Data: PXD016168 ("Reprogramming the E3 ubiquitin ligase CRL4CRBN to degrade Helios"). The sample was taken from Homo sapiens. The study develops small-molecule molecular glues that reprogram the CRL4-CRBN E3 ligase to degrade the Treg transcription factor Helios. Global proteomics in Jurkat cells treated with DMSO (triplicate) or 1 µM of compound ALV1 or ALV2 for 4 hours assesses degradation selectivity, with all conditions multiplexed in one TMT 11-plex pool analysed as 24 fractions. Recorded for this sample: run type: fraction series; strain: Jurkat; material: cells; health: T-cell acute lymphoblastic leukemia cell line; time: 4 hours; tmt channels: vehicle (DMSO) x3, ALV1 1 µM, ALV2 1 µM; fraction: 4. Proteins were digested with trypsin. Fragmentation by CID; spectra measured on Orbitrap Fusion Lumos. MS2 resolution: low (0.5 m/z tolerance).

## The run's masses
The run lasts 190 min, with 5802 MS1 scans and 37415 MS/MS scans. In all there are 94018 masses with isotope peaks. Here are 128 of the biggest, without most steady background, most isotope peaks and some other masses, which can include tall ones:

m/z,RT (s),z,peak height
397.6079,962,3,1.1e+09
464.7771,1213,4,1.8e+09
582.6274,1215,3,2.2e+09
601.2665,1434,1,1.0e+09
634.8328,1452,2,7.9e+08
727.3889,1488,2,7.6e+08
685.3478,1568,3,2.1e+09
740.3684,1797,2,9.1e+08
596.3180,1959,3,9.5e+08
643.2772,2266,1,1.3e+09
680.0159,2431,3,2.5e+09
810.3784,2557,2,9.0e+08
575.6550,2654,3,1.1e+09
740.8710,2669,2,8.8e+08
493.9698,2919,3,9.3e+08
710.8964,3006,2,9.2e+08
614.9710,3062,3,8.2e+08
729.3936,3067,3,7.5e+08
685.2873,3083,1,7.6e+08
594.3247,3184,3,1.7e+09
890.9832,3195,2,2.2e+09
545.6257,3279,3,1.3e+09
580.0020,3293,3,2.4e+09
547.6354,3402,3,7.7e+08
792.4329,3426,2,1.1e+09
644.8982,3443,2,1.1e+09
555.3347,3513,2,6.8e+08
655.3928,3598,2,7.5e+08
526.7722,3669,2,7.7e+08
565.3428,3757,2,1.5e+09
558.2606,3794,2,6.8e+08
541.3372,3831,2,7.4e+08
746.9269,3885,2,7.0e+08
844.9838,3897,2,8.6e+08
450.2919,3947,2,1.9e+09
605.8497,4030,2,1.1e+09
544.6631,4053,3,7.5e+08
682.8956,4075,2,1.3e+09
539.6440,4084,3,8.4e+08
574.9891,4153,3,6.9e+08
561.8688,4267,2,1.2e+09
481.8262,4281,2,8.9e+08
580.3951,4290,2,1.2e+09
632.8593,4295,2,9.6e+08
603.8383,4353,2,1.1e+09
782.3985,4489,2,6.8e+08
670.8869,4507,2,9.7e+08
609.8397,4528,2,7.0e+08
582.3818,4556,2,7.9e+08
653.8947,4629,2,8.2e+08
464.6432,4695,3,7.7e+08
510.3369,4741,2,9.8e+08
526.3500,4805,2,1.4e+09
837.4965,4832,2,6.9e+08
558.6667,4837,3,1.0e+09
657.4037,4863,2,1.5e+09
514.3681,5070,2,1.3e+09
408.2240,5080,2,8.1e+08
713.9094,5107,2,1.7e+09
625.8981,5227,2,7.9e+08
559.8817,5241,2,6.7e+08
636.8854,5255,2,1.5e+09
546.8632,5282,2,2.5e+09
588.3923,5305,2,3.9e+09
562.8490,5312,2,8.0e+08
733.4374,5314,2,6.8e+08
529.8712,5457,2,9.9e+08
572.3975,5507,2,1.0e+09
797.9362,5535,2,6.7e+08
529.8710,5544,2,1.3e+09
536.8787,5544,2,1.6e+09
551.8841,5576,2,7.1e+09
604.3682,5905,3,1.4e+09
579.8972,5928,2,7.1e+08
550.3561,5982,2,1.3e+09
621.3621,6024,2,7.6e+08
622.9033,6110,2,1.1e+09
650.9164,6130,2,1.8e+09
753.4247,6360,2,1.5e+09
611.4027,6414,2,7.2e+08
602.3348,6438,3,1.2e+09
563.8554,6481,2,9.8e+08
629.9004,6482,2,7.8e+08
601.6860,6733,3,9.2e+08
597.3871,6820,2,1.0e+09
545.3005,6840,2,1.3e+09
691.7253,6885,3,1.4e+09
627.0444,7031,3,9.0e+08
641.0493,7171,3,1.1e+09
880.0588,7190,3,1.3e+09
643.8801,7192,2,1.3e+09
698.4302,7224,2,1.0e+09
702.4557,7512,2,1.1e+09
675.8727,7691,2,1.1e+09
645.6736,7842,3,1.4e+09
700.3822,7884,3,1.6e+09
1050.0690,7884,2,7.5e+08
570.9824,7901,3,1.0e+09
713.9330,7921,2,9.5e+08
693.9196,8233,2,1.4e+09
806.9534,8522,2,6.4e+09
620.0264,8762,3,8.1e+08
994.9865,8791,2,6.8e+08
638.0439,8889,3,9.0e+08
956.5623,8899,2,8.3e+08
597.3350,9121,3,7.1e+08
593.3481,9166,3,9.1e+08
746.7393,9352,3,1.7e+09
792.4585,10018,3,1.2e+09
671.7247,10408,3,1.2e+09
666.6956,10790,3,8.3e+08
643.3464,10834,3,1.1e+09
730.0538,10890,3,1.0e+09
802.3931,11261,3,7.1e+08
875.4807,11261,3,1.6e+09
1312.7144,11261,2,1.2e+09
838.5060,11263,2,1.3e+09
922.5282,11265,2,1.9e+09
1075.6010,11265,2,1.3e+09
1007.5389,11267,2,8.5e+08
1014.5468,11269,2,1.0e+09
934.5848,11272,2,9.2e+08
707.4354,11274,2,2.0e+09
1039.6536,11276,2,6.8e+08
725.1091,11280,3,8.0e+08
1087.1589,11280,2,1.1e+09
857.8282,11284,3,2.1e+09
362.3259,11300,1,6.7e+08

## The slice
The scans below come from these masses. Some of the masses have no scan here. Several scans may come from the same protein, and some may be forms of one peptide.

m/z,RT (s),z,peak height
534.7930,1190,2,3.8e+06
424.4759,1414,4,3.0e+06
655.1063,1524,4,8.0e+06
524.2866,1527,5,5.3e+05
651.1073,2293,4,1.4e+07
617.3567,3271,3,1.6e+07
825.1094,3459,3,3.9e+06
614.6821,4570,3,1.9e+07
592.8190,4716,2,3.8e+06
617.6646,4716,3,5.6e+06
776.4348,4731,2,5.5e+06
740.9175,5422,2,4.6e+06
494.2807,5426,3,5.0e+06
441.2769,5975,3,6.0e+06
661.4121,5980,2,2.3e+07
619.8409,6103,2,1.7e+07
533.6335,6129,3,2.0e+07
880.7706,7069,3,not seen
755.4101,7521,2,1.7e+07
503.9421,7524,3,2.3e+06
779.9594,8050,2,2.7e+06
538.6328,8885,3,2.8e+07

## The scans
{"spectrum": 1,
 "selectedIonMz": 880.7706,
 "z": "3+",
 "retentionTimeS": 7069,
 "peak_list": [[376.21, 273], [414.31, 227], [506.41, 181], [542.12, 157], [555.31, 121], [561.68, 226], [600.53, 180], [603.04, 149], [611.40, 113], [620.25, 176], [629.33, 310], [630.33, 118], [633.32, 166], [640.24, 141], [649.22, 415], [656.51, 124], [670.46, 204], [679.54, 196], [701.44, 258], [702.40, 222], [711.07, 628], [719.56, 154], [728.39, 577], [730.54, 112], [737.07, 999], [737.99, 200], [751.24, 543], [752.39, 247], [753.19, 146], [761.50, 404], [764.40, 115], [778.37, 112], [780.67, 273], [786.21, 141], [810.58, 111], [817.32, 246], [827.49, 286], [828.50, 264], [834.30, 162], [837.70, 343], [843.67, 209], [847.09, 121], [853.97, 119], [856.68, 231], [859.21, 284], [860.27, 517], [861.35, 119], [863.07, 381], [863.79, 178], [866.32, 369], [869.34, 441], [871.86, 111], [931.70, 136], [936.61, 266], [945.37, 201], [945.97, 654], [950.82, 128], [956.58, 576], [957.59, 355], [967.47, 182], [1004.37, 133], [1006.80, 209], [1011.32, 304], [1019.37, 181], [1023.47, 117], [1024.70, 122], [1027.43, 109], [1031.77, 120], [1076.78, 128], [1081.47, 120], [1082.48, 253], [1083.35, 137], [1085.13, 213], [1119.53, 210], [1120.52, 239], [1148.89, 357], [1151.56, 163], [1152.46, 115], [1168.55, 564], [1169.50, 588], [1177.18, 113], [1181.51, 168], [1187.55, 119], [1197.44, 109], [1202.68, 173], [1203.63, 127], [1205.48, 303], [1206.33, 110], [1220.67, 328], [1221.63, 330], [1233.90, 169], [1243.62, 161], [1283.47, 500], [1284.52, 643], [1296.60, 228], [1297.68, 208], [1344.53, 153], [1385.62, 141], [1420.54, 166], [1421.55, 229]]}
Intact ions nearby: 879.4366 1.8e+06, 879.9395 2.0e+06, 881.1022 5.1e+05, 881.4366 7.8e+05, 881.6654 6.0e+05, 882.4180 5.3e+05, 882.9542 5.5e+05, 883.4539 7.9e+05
Matched peaks: y5 620.25, y6 +M 751.24, y7 +D 866.32, y8 +T 967.47, y9 +N 1081.47, y10 +S 1168.55, y11 +D 1283.47, y12 +H 1420.54, y12^2 711.07, y13^2 +T 761.50, b4 629.33, b5 +V 728.39, b6 +V 827.49, b7 +E 956.58, b8 +Y 1119.53, b9 +T 1220.67, b10^2 +H 679.54, b11^2 +D 737.07, b13^2 +SN 837.70, b15^2 +TD 945.37, b16^2 +M 1011.32, b18^2 +FQ 1148.89, b19^2 +I 1205.48, b10-H2O^2 670.46, b12^2 or y20^3 780.67, b4 13C 630.33, y6 13C 752.39, b7 13C 957.59
Top candidate: [TMT6plex]-AQTVVVEYTHDSNTDMFQIGR (high)

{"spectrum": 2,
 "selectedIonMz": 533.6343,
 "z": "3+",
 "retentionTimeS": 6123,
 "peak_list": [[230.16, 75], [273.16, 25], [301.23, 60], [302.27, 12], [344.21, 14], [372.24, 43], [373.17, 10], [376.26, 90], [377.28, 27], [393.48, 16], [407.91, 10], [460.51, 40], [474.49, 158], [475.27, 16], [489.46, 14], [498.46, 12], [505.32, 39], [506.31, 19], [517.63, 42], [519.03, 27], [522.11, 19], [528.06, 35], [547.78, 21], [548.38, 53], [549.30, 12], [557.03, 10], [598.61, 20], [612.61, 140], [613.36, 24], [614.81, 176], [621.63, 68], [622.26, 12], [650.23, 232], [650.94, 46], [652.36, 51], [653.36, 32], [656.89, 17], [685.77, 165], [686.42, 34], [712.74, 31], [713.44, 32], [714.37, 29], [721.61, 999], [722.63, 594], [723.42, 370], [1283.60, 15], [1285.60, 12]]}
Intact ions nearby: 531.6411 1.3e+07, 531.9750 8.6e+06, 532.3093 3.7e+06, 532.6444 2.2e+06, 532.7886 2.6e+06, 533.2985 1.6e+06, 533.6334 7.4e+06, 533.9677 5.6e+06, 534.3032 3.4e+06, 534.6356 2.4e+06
Matched peaks: y1 +K[TMT6plex] 376.26, y2 +E 505.32, b7^2 547.78, b8^2 +E 612.61, y1 13C 377.28
Top candidate: [TMT6plex]-NIM[Oxidation]DLYVEK[TMT6plex] (medium); else [TMT6plex]-FEPEYSQIK[TMT6plex] (very low)

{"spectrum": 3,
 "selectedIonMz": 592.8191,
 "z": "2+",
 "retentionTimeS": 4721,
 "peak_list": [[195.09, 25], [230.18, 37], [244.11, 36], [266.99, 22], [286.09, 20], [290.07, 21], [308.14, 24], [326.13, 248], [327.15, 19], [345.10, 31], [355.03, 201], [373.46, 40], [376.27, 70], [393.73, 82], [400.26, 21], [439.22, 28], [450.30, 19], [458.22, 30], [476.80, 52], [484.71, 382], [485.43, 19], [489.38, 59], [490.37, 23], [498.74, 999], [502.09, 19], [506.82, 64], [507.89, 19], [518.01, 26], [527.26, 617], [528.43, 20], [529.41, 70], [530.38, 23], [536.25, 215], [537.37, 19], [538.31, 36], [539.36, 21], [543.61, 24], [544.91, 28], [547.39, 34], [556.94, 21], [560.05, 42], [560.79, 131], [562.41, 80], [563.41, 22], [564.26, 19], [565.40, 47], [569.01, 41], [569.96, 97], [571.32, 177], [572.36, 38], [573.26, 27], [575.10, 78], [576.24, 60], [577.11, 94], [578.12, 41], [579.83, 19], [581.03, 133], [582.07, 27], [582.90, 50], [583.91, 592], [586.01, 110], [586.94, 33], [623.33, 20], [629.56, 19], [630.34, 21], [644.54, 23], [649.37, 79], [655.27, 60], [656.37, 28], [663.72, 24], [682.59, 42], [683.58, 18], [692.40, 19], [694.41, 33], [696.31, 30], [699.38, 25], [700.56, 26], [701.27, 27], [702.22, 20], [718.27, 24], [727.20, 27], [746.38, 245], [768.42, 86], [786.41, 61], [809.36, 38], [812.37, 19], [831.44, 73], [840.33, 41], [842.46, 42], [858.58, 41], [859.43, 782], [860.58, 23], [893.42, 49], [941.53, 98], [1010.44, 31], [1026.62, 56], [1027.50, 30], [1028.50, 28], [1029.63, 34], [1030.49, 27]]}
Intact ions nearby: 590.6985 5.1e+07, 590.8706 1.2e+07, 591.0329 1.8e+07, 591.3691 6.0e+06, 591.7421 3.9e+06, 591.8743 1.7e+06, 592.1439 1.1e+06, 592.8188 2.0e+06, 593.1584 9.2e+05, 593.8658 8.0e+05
Matched peaks: y3 +HGL 326.13, y4 +I 439.22, y8 840.33, b1 +[TMT6plex]-D 345.10, b2 +L 458.22, b3 +A 529.41, b5 +GC[Carbamidomethyl] 746.38, b6 +I 859.43, b7^2 +H 498.74, b8^2 +G 527.26, y3-H2O 308.14, a6 831.44, precursor-H2O^2 583.91, b3 13C 530.38, b6 13C 860.58
Top candidate: [TMT6plex]-DLAGC[Carbamidomethyl]IHGL (high)

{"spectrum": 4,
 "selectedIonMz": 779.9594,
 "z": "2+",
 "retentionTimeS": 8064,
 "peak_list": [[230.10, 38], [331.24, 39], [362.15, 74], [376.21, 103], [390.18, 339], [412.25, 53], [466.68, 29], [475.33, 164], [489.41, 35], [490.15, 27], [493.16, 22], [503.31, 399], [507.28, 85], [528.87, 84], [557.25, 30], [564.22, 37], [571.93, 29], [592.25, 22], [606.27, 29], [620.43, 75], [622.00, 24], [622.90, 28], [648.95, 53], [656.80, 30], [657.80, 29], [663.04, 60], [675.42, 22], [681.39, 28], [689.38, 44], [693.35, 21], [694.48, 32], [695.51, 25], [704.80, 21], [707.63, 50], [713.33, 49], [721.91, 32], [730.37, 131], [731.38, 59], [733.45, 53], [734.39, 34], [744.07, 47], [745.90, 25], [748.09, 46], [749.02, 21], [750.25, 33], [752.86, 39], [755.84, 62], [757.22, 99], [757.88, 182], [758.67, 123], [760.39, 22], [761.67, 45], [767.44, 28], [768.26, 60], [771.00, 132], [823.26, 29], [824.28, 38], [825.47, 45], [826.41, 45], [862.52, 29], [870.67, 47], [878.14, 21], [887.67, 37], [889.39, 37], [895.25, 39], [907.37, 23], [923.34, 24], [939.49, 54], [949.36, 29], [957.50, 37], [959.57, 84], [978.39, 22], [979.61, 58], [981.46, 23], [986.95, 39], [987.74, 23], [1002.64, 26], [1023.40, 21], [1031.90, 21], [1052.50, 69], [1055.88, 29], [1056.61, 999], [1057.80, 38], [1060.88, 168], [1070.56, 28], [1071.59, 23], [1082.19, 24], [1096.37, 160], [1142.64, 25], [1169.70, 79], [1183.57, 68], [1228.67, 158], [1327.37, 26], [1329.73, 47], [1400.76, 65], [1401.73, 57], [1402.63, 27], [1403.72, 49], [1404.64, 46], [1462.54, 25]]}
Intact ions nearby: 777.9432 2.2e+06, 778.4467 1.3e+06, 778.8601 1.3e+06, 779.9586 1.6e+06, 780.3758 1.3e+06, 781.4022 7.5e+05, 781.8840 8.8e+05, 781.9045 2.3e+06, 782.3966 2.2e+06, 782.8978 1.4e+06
Matched peaks: y1 +K[TMT6plex] 376.21, y2 +M 507.28, y3 +I 620.43, y4 +I 733.45, y5 +E 862.52, y6 +P 959.57, y7 +P 1056.61, y7^2 528.87, y8 +I 1169.70, b1 +[TMT6plex]-C[Carbamidomethyl] 390.18, b2 +I 503.31, b5 +PPE 826.41, b6 +I 939.49, b7 +I 1052.50, b8 +M 1183.57, a1 362.15, a2 475.33, precursor-H2O^2 771.00, y7 13C 1057.80
Top candidate: [TMT6plex]-C[Carbamidomethyl]IPPEIIMK[TMT6plex] (high)

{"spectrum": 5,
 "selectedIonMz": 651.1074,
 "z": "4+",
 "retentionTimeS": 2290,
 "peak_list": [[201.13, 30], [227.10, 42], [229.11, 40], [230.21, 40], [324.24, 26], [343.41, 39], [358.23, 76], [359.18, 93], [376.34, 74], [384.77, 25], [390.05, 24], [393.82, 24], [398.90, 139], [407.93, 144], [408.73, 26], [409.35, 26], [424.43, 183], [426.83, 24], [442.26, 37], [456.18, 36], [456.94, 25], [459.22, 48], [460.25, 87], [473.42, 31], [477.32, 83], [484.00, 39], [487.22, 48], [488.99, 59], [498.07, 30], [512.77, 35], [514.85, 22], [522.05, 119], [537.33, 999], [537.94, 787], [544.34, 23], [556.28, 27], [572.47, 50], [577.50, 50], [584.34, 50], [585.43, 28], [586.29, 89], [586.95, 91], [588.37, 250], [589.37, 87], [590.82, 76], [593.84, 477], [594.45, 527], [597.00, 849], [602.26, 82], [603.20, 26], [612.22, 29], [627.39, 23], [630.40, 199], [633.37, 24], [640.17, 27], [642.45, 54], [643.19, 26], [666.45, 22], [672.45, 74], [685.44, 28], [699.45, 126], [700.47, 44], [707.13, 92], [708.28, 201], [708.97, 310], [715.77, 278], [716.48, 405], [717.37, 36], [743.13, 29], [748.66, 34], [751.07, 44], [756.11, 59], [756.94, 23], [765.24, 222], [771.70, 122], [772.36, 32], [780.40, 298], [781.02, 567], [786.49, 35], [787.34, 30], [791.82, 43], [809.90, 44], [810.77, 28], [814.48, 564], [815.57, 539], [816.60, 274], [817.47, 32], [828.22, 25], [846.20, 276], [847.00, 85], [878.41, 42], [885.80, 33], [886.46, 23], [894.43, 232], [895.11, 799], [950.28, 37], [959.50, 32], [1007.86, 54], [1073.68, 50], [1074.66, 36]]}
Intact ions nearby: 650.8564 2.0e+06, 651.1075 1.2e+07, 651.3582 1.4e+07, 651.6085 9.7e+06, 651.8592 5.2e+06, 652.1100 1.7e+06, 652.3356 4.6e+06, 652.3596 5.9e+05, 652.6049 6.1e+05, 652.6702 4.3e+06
Matched peaks: y1 +K[TMT6plex] 376.34, y3^2 +NK[TMT6plex] 424.43, y5 +PE 1073.68, y5^2 537.33, y6^2 +L 593.84, y8^2 +ED 715.77, y9^2 +E 780.40, y10^2 +M 846.20, y11^3 +P 597.00, b3 +ETK[TMT6plex] 588.37, b4 +P 685.44, b5 +E 814.48, b5^2 407.93, b7^2 +PM 522.05, b8^2 +E 586.29, b10^2 +ED 708.28, b11^2 +L 765.24, y1-NH3 359.18, y8-H2O^2 707.13, b10-H2O^2 699.45, y11^2 or b6-NH3 894.43, b3 13C 589.37, y5 13C 1074.66
Top candidate: ETK[TMT6plex]PEPMEEDLPENK[TMT6plex]K[TMT6plex] (high)

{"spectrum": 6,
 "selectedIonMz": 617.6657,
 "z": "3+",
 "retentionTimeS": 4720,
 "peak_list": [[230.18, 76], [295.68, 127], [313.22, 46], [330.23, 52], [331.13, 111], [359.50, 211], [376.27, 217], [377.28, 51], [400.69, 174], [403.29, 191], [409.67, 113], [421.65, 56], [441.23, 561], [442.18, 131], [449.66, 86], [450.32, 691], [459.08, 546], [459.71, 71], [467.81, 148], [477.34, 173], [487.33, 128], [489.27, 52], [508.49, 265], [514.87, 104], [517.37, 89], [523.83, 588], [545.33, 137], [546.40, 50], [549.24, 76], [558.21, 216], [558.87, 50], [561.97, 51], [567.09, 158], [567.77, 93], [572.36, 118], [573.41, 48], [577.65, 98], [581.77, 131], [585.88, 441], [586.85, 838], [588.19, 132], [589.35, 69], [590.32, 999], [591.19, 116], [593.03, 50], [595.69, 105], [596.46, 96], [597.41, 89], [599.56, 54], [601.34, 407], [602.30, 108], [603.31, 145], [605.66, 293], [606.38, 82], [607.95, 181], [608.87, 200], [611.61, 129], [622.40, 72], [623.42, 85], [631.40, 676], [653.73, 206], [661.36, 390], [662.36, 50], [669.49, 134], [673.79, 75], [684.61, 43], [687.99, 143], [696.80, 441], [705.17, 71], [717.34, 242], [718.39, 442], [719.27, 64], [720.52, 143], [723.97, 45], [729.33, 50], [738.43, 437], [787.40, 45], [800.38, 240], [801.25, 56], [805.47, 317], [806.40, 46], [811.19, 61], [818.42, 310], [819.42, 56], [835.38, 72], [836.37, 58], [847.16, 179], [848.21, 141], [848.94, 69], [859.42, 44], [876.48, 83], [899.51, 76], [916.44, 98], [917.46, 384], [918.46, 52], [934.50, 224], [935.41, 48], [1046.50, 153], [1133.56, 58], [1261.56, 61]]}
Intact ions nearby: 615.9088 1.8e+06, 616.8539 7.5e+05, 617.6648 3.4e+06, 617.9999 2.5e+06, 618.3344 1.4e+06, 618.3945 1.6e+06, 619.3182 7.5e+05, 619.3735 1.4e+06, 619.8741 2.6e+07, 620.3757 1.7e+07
Matched peaks: y1 +K[TMT6plex] 376.27, y2^2 +T[Dehydrated] 230.18, y3 +M 590.32, y3^2 295.68, y4 +A 661.36, y4^2 331.13, y5 +G 718.39, y6 +S 805.47, y6^2 403.29, y7 +E 934.50, y7^2 467.81, y8^2 +V 517.37, b2 +[TMT6plex]-VC[Carbamidomethyl] 489.27, b3 +V 588.19, b4 +E 717.34, b5 +T 818.42, b6 +V 917.46, b7 +E 1046.50, b7^2 523.83, b8 +S 1133.56, b9^2 +G 595.69, b10 +A 1261.56, b10^2 631.40, b11^2 +M 696.80, b12^2 +T[Dehydrated] 738.43, y2-H2O 441.23, y3-H2O 572.36, y6-H2O 787.40, y7-H2O 916.44, b5-H2O 800.38, b6-H2O 899.51, b6-H2O^2 450.32, b7-H2O^2 514.87, b8-H2O^2 558.21, b9-H2O^2 586.85, b10-H2O^2 622.40, b11-H2O^2 687.99, b12-H2O^2 729.33, y9^2 or b8^2 567.77, precursor-H2O^3 611.61, y1 13C 377.28, y2-H2O 13C 442.18, y3-H2O 13C 573.41, b3 13C 589.35, y3 13C 591.19, y4 13C 662.36, y5 13C 719.27, b5-H2O 13C 801.25, y6 13C 806.40, b5 13C 819.42, b6 13C 918.46, y7 13C 935.41
Top candidate: [TMT6plex]-VC[Carbamidomethyl]VETVESGAMT[Dehydrated]K[TMT6plex] (fairly high)

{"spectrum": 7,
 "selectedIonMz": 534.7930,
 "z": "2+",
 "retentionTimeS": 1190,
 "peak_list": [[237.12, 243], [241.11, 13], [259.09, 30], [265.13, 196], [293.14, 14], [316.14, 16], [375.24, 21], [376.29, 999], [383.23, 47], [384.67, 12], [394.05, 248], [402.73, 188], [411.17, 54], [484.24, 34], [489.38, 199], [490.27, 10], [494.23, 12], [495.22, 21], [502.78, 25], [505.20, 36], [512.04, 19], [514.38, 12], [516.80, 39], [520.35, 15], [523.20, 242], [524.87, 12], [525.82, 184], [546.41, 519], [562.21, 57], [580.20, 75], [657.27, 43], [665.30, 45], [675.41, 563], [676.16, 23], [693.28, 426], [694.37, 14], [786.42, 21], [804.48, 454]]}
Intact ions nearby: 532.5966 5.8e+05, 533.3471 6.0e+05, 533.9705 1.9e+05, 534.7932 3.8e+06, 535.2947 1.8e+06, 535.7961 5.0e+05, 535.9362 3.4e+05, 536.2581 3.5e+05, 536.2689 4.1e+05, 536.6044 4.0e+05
Matched peaks: y1 +K[TMT6plex] 376.29, y2 +L 489.38, y3 +G 546.41, y4 +E 675.41, y5 +E 804.48, y5^2 402.73, y6^2 +Y 484.24, b2 +TY 265.13, b3 +E 394.05, b4 +E 523.20, b5 +G 580.20, b6 +L 693.28, y5-H2O 786.42, b4-H2O 505.20, b5-H2O 562.21, a2 237.12, a4 495.22, a6 665.30, precursor-H2O^2 525.82, y2 13C 490.27, b6 13C 694.37
Top candidate: TYEEGLK[TMT6plex] (high)

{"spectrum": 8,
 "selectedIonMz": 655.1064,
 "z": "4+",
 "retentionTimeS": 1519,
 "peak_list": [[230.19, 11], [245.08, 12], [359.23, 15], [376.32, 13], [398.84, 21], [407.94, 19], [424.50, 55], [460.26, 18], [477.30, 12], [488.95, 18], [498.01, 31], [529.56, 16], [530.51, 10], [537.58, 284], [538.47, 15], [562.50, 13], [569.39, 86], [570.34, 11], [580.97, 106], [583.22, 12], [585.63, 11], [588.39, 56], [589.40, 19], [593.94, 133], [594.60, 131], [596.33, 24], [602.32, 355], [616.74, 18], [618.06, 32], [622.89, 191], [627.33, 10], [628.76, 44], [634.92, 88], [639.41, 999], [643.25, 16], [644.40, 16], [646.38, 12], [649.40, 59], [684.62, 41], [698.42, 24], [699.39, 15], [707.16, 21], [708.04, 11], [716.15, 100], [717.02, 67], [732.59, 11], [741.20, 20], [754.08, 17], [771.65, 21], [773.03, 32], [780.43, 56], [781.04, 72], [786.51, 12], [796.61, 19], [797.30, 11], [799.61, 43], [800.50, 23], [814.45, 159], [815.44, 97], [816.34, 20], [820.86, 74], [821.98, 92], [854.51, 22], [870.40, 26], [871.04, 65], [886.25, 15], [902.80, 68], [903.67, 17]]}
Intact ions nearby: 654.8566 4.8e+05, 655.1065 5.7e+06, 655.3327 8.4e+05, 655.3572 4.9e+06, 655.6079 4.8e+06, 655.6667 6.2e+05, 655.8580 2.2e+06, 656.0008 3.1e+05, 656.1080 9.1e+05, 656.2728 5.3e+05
Against scan 5, the neutral mass is about 16.00 Da heavier. The peaks in common include scan 5's b3, b5, y3^2, y5^2, y6^2, y8^2 and y9^2. Moved by the same mass, divided by the ion's charge: scan 5's b8^2 to 594.60, b11^2 to 773.03, y11^3 to 602.32.
Matched peaks: y3^2 +NK[TMT6plex]K[TMT6plex] 424.50, y5^2 +PE 537.58, y6^2 +L 593.94, y8^2 +ED 716.15, y9^2 +E 780.43, y11^3 +PM[Oxidation] 602.32, b3 +ETK[TMT6plex] 588.39, b5 +PE 814.45, b8^2 +PM[Oxidation]E 594.60, b11^2 +EDL 773.03, y12-H2O^3 or y12-NH3^3 639.41, b3 13C 589.40, b5 13C 815.44
Top candidate: ETK[TMT6plex]PEPM[Oxidation]EEDLPENK[TMT6plex]K[TMT6plex] (high)

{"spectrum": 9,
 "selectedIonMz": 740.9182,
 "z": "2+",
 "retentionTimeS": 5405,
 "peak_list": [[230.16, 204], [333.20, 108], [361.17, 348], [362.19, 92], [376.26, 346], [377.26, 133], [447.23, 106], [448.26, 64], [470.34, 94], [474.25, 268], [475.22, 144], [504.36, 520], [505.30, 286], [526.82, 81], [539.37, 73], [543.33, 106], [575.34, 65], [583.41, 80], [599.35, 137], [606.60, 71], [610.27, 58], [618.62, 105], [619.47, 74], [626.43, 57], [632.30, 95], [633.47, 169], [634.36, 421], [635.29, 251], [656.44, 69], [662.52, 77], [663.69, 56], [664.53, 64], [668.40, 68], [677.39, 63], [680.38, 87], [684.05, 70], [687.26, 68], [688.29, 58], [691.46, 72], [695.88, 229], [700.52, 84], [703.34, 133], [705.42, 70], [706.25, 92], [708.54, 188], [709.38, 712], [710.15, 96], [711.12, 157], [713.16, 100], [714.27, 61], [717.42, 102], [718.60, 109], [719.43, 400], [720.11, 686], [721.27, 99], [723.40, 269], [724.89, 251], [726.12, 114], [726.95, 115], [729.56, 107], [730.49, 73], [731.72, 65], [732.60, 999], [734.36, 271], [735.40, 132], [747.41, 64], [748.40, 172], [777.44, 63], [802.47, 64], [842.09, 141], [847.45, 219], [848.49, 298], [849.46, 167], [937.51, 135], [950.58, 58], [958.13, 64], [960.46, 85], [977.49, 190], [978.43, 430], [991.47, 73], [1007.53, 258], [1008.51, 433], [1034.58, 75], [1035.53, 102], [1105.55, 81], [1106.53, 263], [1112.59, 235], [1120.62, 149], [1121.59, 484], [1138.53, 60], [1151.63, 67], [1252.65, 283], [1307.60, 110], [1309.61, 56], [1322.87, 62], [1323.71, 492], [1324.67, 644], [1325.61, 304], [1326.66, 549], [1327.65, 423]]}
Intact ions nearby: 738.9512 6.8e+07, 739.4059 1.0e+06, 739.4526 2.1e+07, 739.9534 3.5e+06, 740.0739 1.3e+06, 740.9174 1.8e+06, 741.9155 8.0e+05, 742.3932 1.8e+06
Matched peaks: y1 +K[TMT6plex] 376.26, y2 +A 447.23, y3 +G 504.36, y4 +E 633.47, y5 +T 734.36, y6 +L 847.45, y7 +C[Carbamidomethyl] 1007.53, y8 +L 1120.62, b1 +[TMT6plex]-M 361.17, b2 +L 474.25, b3 +C[Carbamidomethyl] 634.36, b4 +L 747.41, b5 +T 848.49, b6 +E 977.49, b7 +G 1034.58, b8 +A 1105.55, y5-NH3 717.42, a1 333.20, b1 13C 362.19, y5 13C 735.40, b5 13C 849.46
Top candidate: [TMT6plex]-MLC[Carbamidomethyl]LTEGAK[TMT6plex] (high)

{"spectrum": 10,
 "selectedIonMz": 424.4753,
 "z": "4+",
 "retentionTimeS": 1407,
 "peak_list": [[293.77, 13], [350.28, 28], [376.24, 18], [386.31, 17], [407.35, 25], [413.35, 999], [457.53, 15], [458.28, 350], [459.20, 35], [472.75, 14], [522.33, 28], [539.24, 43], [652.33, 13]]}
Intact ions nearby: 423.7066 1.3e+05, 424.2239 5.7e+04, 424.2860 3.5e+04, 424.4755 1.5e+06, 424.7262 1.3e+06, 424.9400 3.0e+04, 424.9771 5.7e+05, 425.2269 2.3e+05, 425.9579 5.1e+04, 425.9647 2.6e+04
Matched peaks: y4 539.24, y10^3 413.35, b2 +[TMT6plex]-LD 458.28, b2 13C 459.20
Top candidate: [TMT6plex]-LDPHN[Deamidated]HVLYSNR (medium)

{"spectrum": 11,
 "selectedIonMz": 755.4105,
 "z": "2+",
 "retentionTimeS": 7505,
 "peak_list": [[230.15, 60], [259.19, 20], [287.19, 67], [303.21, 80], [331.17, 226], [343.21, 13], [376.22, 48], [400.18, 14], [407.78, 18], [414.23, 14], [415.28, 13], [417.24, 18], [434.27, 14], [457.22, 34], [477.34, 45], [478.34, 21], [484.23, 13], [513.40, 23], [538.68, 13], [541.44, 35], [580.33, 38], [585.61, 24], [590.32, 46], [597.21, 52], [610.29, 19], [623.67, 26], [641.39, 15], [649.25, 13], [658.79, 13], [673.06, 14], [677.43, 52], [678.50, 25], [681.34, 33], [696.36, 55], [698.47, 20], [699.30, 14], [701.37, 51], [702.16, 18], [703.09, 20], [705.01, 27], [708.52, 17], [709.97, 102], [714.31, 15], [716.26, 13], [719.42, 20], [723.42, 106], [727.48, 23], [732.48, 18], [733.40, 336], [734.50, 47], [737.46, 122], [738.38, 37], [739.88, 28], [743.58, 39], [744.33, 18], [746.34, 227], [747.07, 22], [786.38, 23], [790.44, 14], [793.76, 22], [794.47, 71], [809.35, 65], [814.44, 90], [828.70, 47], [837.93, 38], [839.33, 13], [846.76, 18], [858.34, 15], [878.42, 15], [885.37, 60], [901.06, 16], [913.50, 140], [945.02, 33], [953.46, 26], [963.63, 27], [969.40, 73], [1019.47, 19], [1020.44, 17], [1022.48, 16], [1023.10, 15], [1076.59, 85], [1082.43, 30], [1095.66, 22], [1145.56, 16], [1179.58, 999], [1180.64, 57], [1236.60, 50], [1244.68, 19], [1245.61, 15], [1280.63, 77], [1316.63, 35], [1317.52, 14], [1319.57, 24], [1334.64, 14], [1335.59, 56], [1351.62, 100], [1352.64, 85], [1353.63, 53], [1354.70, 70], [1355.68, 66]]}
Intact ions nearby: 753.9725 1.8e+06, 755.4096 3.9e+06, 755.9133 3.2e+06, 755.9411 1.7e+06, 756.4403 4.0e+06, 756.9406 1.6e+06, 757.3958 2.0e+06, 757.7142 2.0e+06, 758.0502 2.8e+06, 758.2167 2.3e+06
Matched peaks: y4 597.21, y5 +V 696.36, y6 +L 809.35, y7 +C[Carbamidomethyl] 969.40, y8 +L 1082.43, y9 +P 1179.58, y9^2 590.32, b1 +[TMT6plex]-T 331.17, b3 +PL 541.44, b4 +C[Carbamidomethyl] 701.37, b5 +L 814.44, b6 +V 913.50, b7 +Y 1076.59, b8 +C[Carbamidomethyl] 1236.60, b9 +V 1335.59, a1 303.21, a3 513.40, precursor-H2O^2 746.34, y9 13C 1180.64
Top candidate: [TMT6plex]-TPLC[Carbamidomethyl]LVYC[Carbamidomethyl]VR (high)

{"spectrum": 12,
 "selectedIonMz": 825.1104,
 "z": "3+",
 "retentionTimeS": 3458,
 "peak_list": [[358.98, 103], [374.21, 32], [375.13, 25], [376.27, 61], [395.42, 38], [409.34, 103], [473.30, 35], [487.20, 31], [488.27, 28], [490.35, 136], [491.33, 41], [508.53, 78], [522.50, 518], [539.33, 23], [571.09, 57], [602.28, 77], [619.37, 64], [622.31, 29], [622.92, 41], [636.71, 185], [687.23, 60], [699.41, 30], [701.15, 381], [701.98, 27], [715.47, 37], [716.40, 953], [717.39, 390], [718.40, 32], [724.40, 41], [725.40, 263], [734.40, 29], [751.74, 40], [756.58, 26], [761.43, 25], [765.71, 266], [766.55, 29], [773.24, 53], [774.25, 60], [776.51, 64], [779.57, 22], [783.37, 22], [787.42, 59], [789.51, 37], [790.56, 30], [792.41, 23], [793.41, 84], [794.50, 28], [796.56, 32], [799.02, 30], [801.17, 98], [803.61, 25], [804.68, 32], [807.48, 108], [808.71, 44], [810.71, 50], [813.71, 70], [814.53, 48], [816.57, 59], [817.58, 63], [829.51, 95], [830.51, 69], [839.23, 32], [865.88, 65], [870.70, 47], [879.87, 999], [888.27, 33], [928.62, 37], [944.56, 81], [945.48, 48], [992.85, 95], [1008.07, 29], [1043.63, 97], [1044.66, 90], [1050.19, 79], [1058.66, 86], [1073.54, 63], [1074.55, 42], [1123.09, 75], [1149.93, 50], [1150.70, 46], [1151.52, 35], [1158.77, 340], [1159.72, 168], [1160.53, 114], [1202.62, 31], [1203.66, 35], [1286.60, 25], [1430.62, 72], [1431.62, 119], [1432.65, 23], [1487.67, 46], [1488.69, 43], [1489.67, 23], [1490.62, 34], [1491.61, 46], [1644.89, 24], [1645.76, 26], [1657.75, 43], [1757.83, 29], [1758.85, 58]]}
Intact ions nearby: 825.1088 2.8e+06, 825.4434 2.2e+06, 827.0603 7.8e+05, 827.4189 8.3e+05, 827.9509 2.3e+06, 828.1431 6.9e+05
Relative to scan 5, this peptide measures about 128.09 Da lighter. Shared peaks include that scan's y1. Moved by the same mass, divided by the ion's charge: that scan's b8^2 to 522.50 (b5^2 here), b11^2 to 701.15 (b8^2 here).
Matched peaks: y1 +K[TMT6plex] 376.27, y2 +N 490.35, y3 +E 619.37, y4 +P 716.40, y4^2 358.98, y5 +L 829.51, y6 +D 944.56, y7 +E 1073.54, y8 +E 1202.62, y10 +PM 1430.62, b3 +[TMT6plex]-ETK[TMT6plex] 817.58, b3^2 409.34, b5 +PE 1043.63, b5^2 522.50, b7^2 +PM 636.71, b8^2 +E 701.15, b9^2 +E 765.71, b10 +D 1644.89, b11 +L 1757.83, b11^2 879.87, b13^2 +PE 992.85, y4-NH3 699.41, a3 789.51, y2 13C 491.33, y4 13C 717.39, y6 13C 945.48, y7 13C 1074.55, b10 13C 1645.76
Top candidate: [TMT6plex]-ETK[TMT6plex]PEPMEEDLPENK[TMT6plex] (high)

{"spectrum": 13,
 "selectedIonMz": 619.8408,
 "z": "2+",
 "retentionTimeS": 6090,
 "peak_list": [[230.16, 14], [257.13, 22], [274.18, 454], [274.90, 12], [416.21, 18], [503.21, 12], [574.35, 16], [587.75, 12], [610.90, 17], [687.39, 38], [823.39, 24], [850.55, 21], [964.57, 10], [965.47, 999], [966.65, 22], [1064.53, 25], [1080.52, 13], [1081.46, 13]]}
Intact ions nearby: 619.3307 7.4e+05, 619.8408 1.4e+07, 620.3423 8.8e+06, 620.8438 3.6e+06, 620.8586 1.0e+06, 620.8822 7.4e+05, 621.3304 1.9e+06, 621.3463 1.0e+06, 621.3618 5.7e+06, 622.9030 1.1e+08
Matched peaks: y2 +VR 274.18, y7 823.39, b1 +[TMT6plex]-W 416.21, b4 +SAL 687.39, b5 +Y 850.55, b6 +D 965.47, b7 +V 1064.53, y2-NH3 257.13, b6 13C 966.65
Top candidate: [TMT6plex]-WSALYDVR (high)

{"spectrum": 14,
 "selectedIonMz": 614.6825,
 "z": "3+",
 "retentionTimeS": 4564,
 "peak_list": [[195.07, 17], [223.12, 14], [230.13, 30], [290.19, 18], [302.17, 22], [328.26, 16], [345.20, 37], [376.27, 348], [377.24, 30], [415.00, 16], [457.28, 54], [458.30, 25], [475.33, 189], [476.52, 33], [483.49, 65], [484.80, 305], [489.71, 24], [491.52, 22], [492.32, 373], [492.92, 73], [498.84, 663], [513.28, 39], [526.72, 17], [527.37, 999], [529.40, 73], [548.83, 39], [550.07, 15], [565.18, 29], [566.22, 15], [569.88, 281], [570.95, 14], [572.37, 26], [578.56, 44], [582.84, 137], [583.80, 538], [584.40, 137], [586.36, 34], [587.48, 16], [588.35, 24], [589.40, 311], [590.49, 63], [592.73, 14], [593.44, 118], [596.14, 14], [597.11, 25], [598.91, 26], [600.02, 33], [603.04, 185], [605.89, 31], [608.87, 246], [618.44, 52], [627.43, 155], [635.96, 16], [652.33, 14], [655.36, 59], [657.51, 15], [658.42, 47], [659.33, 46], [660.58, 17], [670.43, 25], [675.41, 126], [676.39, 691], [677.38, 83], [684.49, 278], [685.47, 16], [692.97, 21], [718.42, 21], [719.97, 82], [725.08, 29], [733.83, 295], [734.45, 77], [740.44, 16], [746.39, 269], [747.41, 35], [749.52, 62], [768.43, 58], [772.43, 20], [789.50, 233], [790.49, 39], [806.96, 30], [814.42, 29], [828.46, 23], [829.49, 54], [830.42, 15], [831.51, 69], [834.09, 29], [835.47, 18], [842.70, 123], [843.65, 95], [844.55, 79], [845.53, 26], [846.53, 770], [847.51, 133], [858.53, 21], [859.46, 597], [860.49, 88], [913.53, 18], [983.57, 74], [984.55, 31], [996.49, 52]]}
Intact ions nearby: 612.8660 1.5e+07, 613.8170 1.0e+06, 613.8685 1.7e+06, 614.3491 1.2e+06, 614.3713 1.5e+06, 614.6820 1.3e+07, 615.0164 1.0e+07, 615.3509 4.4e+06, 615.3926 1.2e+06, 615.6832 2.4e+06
Against scan 3, this peptide measures about 657.40 Da heavier. Shared peaks include that scan's b1, b3, b5, b6, b7^2 and b8^2. Shifted by that mass: that scan's y3 to 983.57 (y7 here).
Matched peaks: y1 +K[TMT6plex] 376.27, y2 +V 475.33, y3 +N 589.40, y4 +S 676.39, y5 +L 789.50, y6 +G 846.53, y7 +H 983.57, y7^2 492.32, y8^2 +I 548.83, y11^2 +AGC[Carbamidomethyl] 692.97, y12^2 +L 749.52, b1 +[TMT6plex]-D 345.20, b3 +LA 529.40, b4 +G 586.36, b5 +C[Carbamidomethyl] 746.39, b6 +I 859.46, b7 +H 996.49, b7^2 498.84, b8^2 +G 527.37, b9^2 +L 583.80, b10^2 +S 627.43, b11^2 +N 684.49, b12^2 +V 733.83, y3-NH3 572.37, y4-H2O 658.42, b11-H2O^2 675.41, precursor-H2O^3 608.87, y1 13C 377.24, y2 13C 476.52, b4 13C 587.48, y3 13C 590.49, y4 13C 677.38, b5 13C 747.41, y5 13C 790.49, y6 13C 847.51, b6 13C 860.49, y7 13C 984.55
Top candidate: [TMT6plex]-DLAGC[Carbamidomethyl]IHGLSNVK[TMT6plex] (high)

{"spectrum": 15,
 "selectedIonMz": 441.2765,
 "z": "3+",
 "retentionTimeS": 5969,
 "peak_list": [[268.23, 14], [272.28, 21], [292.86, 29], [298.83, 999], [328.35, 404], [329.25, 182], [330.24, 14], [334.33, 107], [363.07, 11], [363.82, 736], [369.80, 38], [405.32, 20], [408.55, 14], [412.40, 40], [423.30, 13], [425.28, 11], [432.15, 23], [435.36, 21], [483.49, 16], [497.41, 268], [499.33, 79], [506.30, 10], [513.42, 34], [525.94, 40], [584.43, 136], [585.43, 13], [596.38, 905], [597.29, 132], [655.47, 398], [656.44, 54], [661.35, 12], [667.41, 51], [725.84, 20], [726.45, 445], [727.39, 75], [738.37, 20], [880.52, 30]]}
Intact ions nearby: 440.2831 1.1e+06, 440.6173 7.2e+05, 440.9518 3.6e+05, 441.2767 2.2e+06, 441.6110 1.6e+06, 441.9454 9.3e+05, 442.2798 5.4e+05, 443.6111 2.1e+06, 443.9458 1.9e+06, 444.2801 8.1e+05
Matched peaks: y2 +PR 272.28, y3 +G 329.25, y5 +GL 499.33, y6 +P 596.38, y6^2 298.83, y7 +A 667.41, y7^2 334.33, y8 +A 738.37, y8^2 369.80, b3 +[TMT6plex]-GLL 513.42, b4 +A 584.43, b5 +A 655.47, b5^2 328.35, b6 +A 726.45, b6^2 363.82, b7^2 +P 412.40, b8 +G 880.52, b9^2 +L 497.41, b10^2 +G 525.94, precursor-H2O^3 435.36, b4 13C 585.43, y6 13C 597.29, b5 13C 656.44, b6 13C 727.39
Top candidate: [TMT6plex]-GLLAAAPGLGPR (high)

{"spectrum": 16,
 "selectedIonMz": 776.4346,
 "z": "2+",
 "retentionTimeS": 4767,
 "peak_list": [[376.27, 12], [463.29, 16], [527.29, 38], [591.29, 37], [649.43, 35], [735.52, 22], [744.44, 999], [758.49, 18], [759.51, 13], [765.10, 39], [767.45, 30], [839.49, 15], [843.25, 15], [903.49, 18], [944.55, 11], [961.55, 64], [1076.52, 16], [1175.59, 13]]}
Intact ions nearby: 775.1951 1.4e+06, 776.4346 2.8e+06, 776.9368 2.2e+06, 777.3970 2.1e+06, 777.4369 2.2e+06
Matched peaks: y1 +K[TMT6plex] 376.27, y2 +S 463.29, y3 +W 649.43, y6 +QAI 961.55, b3 +[TMT6plex]-M[Oxidation]VD 591.29, b6 +QAI 903.49, y4-H2O 744.44, y6-NH3 944.55, precursor-H2O^2 767.45
Top candidate: [TMT6plex]-M[Oxidation]VDQAIWSK[TMT6plex] (high)

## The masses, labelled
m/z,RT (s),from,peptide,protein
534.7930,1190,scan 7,TYEEGLK[TMT6plex],STIP1
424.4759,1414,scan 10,[TMT6plex]-LDPHN[Deamidated]HVLYSNR (uncertain),"STIP1, if the peptide is right"
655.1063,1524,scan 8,ETK[TMT6plex]PEPM[Oxidation]EEDLPENK[TMT6plex]K[TMT6plex],STIP1
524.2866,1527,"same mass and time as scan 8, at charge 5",ETK[TMT6plex]PEPM[Oxidation]EEDLPENK[TMT6plex]K[TMT6plex],STIP1
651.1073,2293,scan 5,ETK[TMT6plex]PEPMEEDLPENK[TMT6plex]K[TMT6plex],STIP1
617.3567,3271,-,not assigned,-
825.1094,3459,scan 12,[TMT6plex]-ETK[TMT6plex]PEPMEEDLPENK[TMT6plex],STIP1
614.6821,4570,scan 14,[TMT6plex]-DLAGC[Carbamidomethyl]IHGLSNVK[TMT6plex],IDH2
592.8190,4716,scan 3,[TMT6plex]-DLAGC[Carbamidomethyl]IHGL,IDH2
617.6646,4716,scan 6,[TMT6plex]-VC[Carbamidomethyl]VETVESGAMT[Dehydrated]K[TMT6plex],IDH2
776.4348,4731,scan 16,[TMT6plex]-M[Oxidation]VDQAIWSK[TMT6plex],ACTR8
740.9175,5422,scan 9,[TMT6plex]-MLC[Carbamidomethyl]LTEGAK[TMT6plex],NPM3
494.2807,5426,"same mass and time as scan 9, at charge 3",[TMT6plex]-MLC[Carbamidomethyl]LTEGAK[TMT6plex],NPM3
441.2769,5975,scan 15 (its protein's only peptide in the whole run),[TMT6plex]-GLLAAAPGLGPR,CXorf38 (rests on one peptide)
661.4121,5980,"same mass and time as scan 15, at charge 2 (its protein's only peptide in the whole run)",[TMT6plex]-GLLAAAPGLGPR,CXorf38 (rests on one peptide)
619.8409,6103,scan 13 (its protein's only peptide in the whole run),[TMT6plex]-WSALYDVR,UBE2C (rests on one peptide)
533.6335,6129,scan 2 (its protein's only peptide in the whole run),[TMT6plex]-NIM[Oxidation]DLYVEK[TMT6plex] (uncertain),"IL36B, if the peptide is right (rests on one peptide)"
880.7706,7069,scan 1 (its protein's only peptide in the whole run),[TMT6plex]-AQTVVVEYTHDSNTDMFQIGR,PELI1 (rests on one peptide)
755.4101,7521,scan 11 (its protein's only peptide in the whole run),[TMT6plex]-TPLC[Carbamidomethyl]LVYC[Carbamidomethyl]VR,KTI12 (rests on one peptide)
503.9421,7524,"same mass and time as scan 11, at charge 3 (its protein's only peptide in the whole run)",[TMT6plex]-TPLC[Carbamidomethyl]LVYC[Carbamidomethyl]VR,KTI12 (rests on one peptide)
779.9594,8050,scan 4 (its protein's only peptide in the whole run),[TMT6plex]-C[Carbamidomethyl]IPPEIIMK[TMT6plex],RFC3 (rests on one peptide)
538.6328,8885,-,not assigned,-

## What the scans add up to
- Scans 3, 6 and 14: 3 peptides of Isocitrate dehydrogenase [NADP], mitochondrial (IDH2, P48735). These scans cover residues 401-426 of its 452 residues.
- Scans 5, 7, 8 and 12: 3 peptides of Stress-induced-phosphoprotein 1 (STIP1, P31948). These scans cover residues 94-100 and 208-223 of its 543 residues. Scan 10 may belong here too.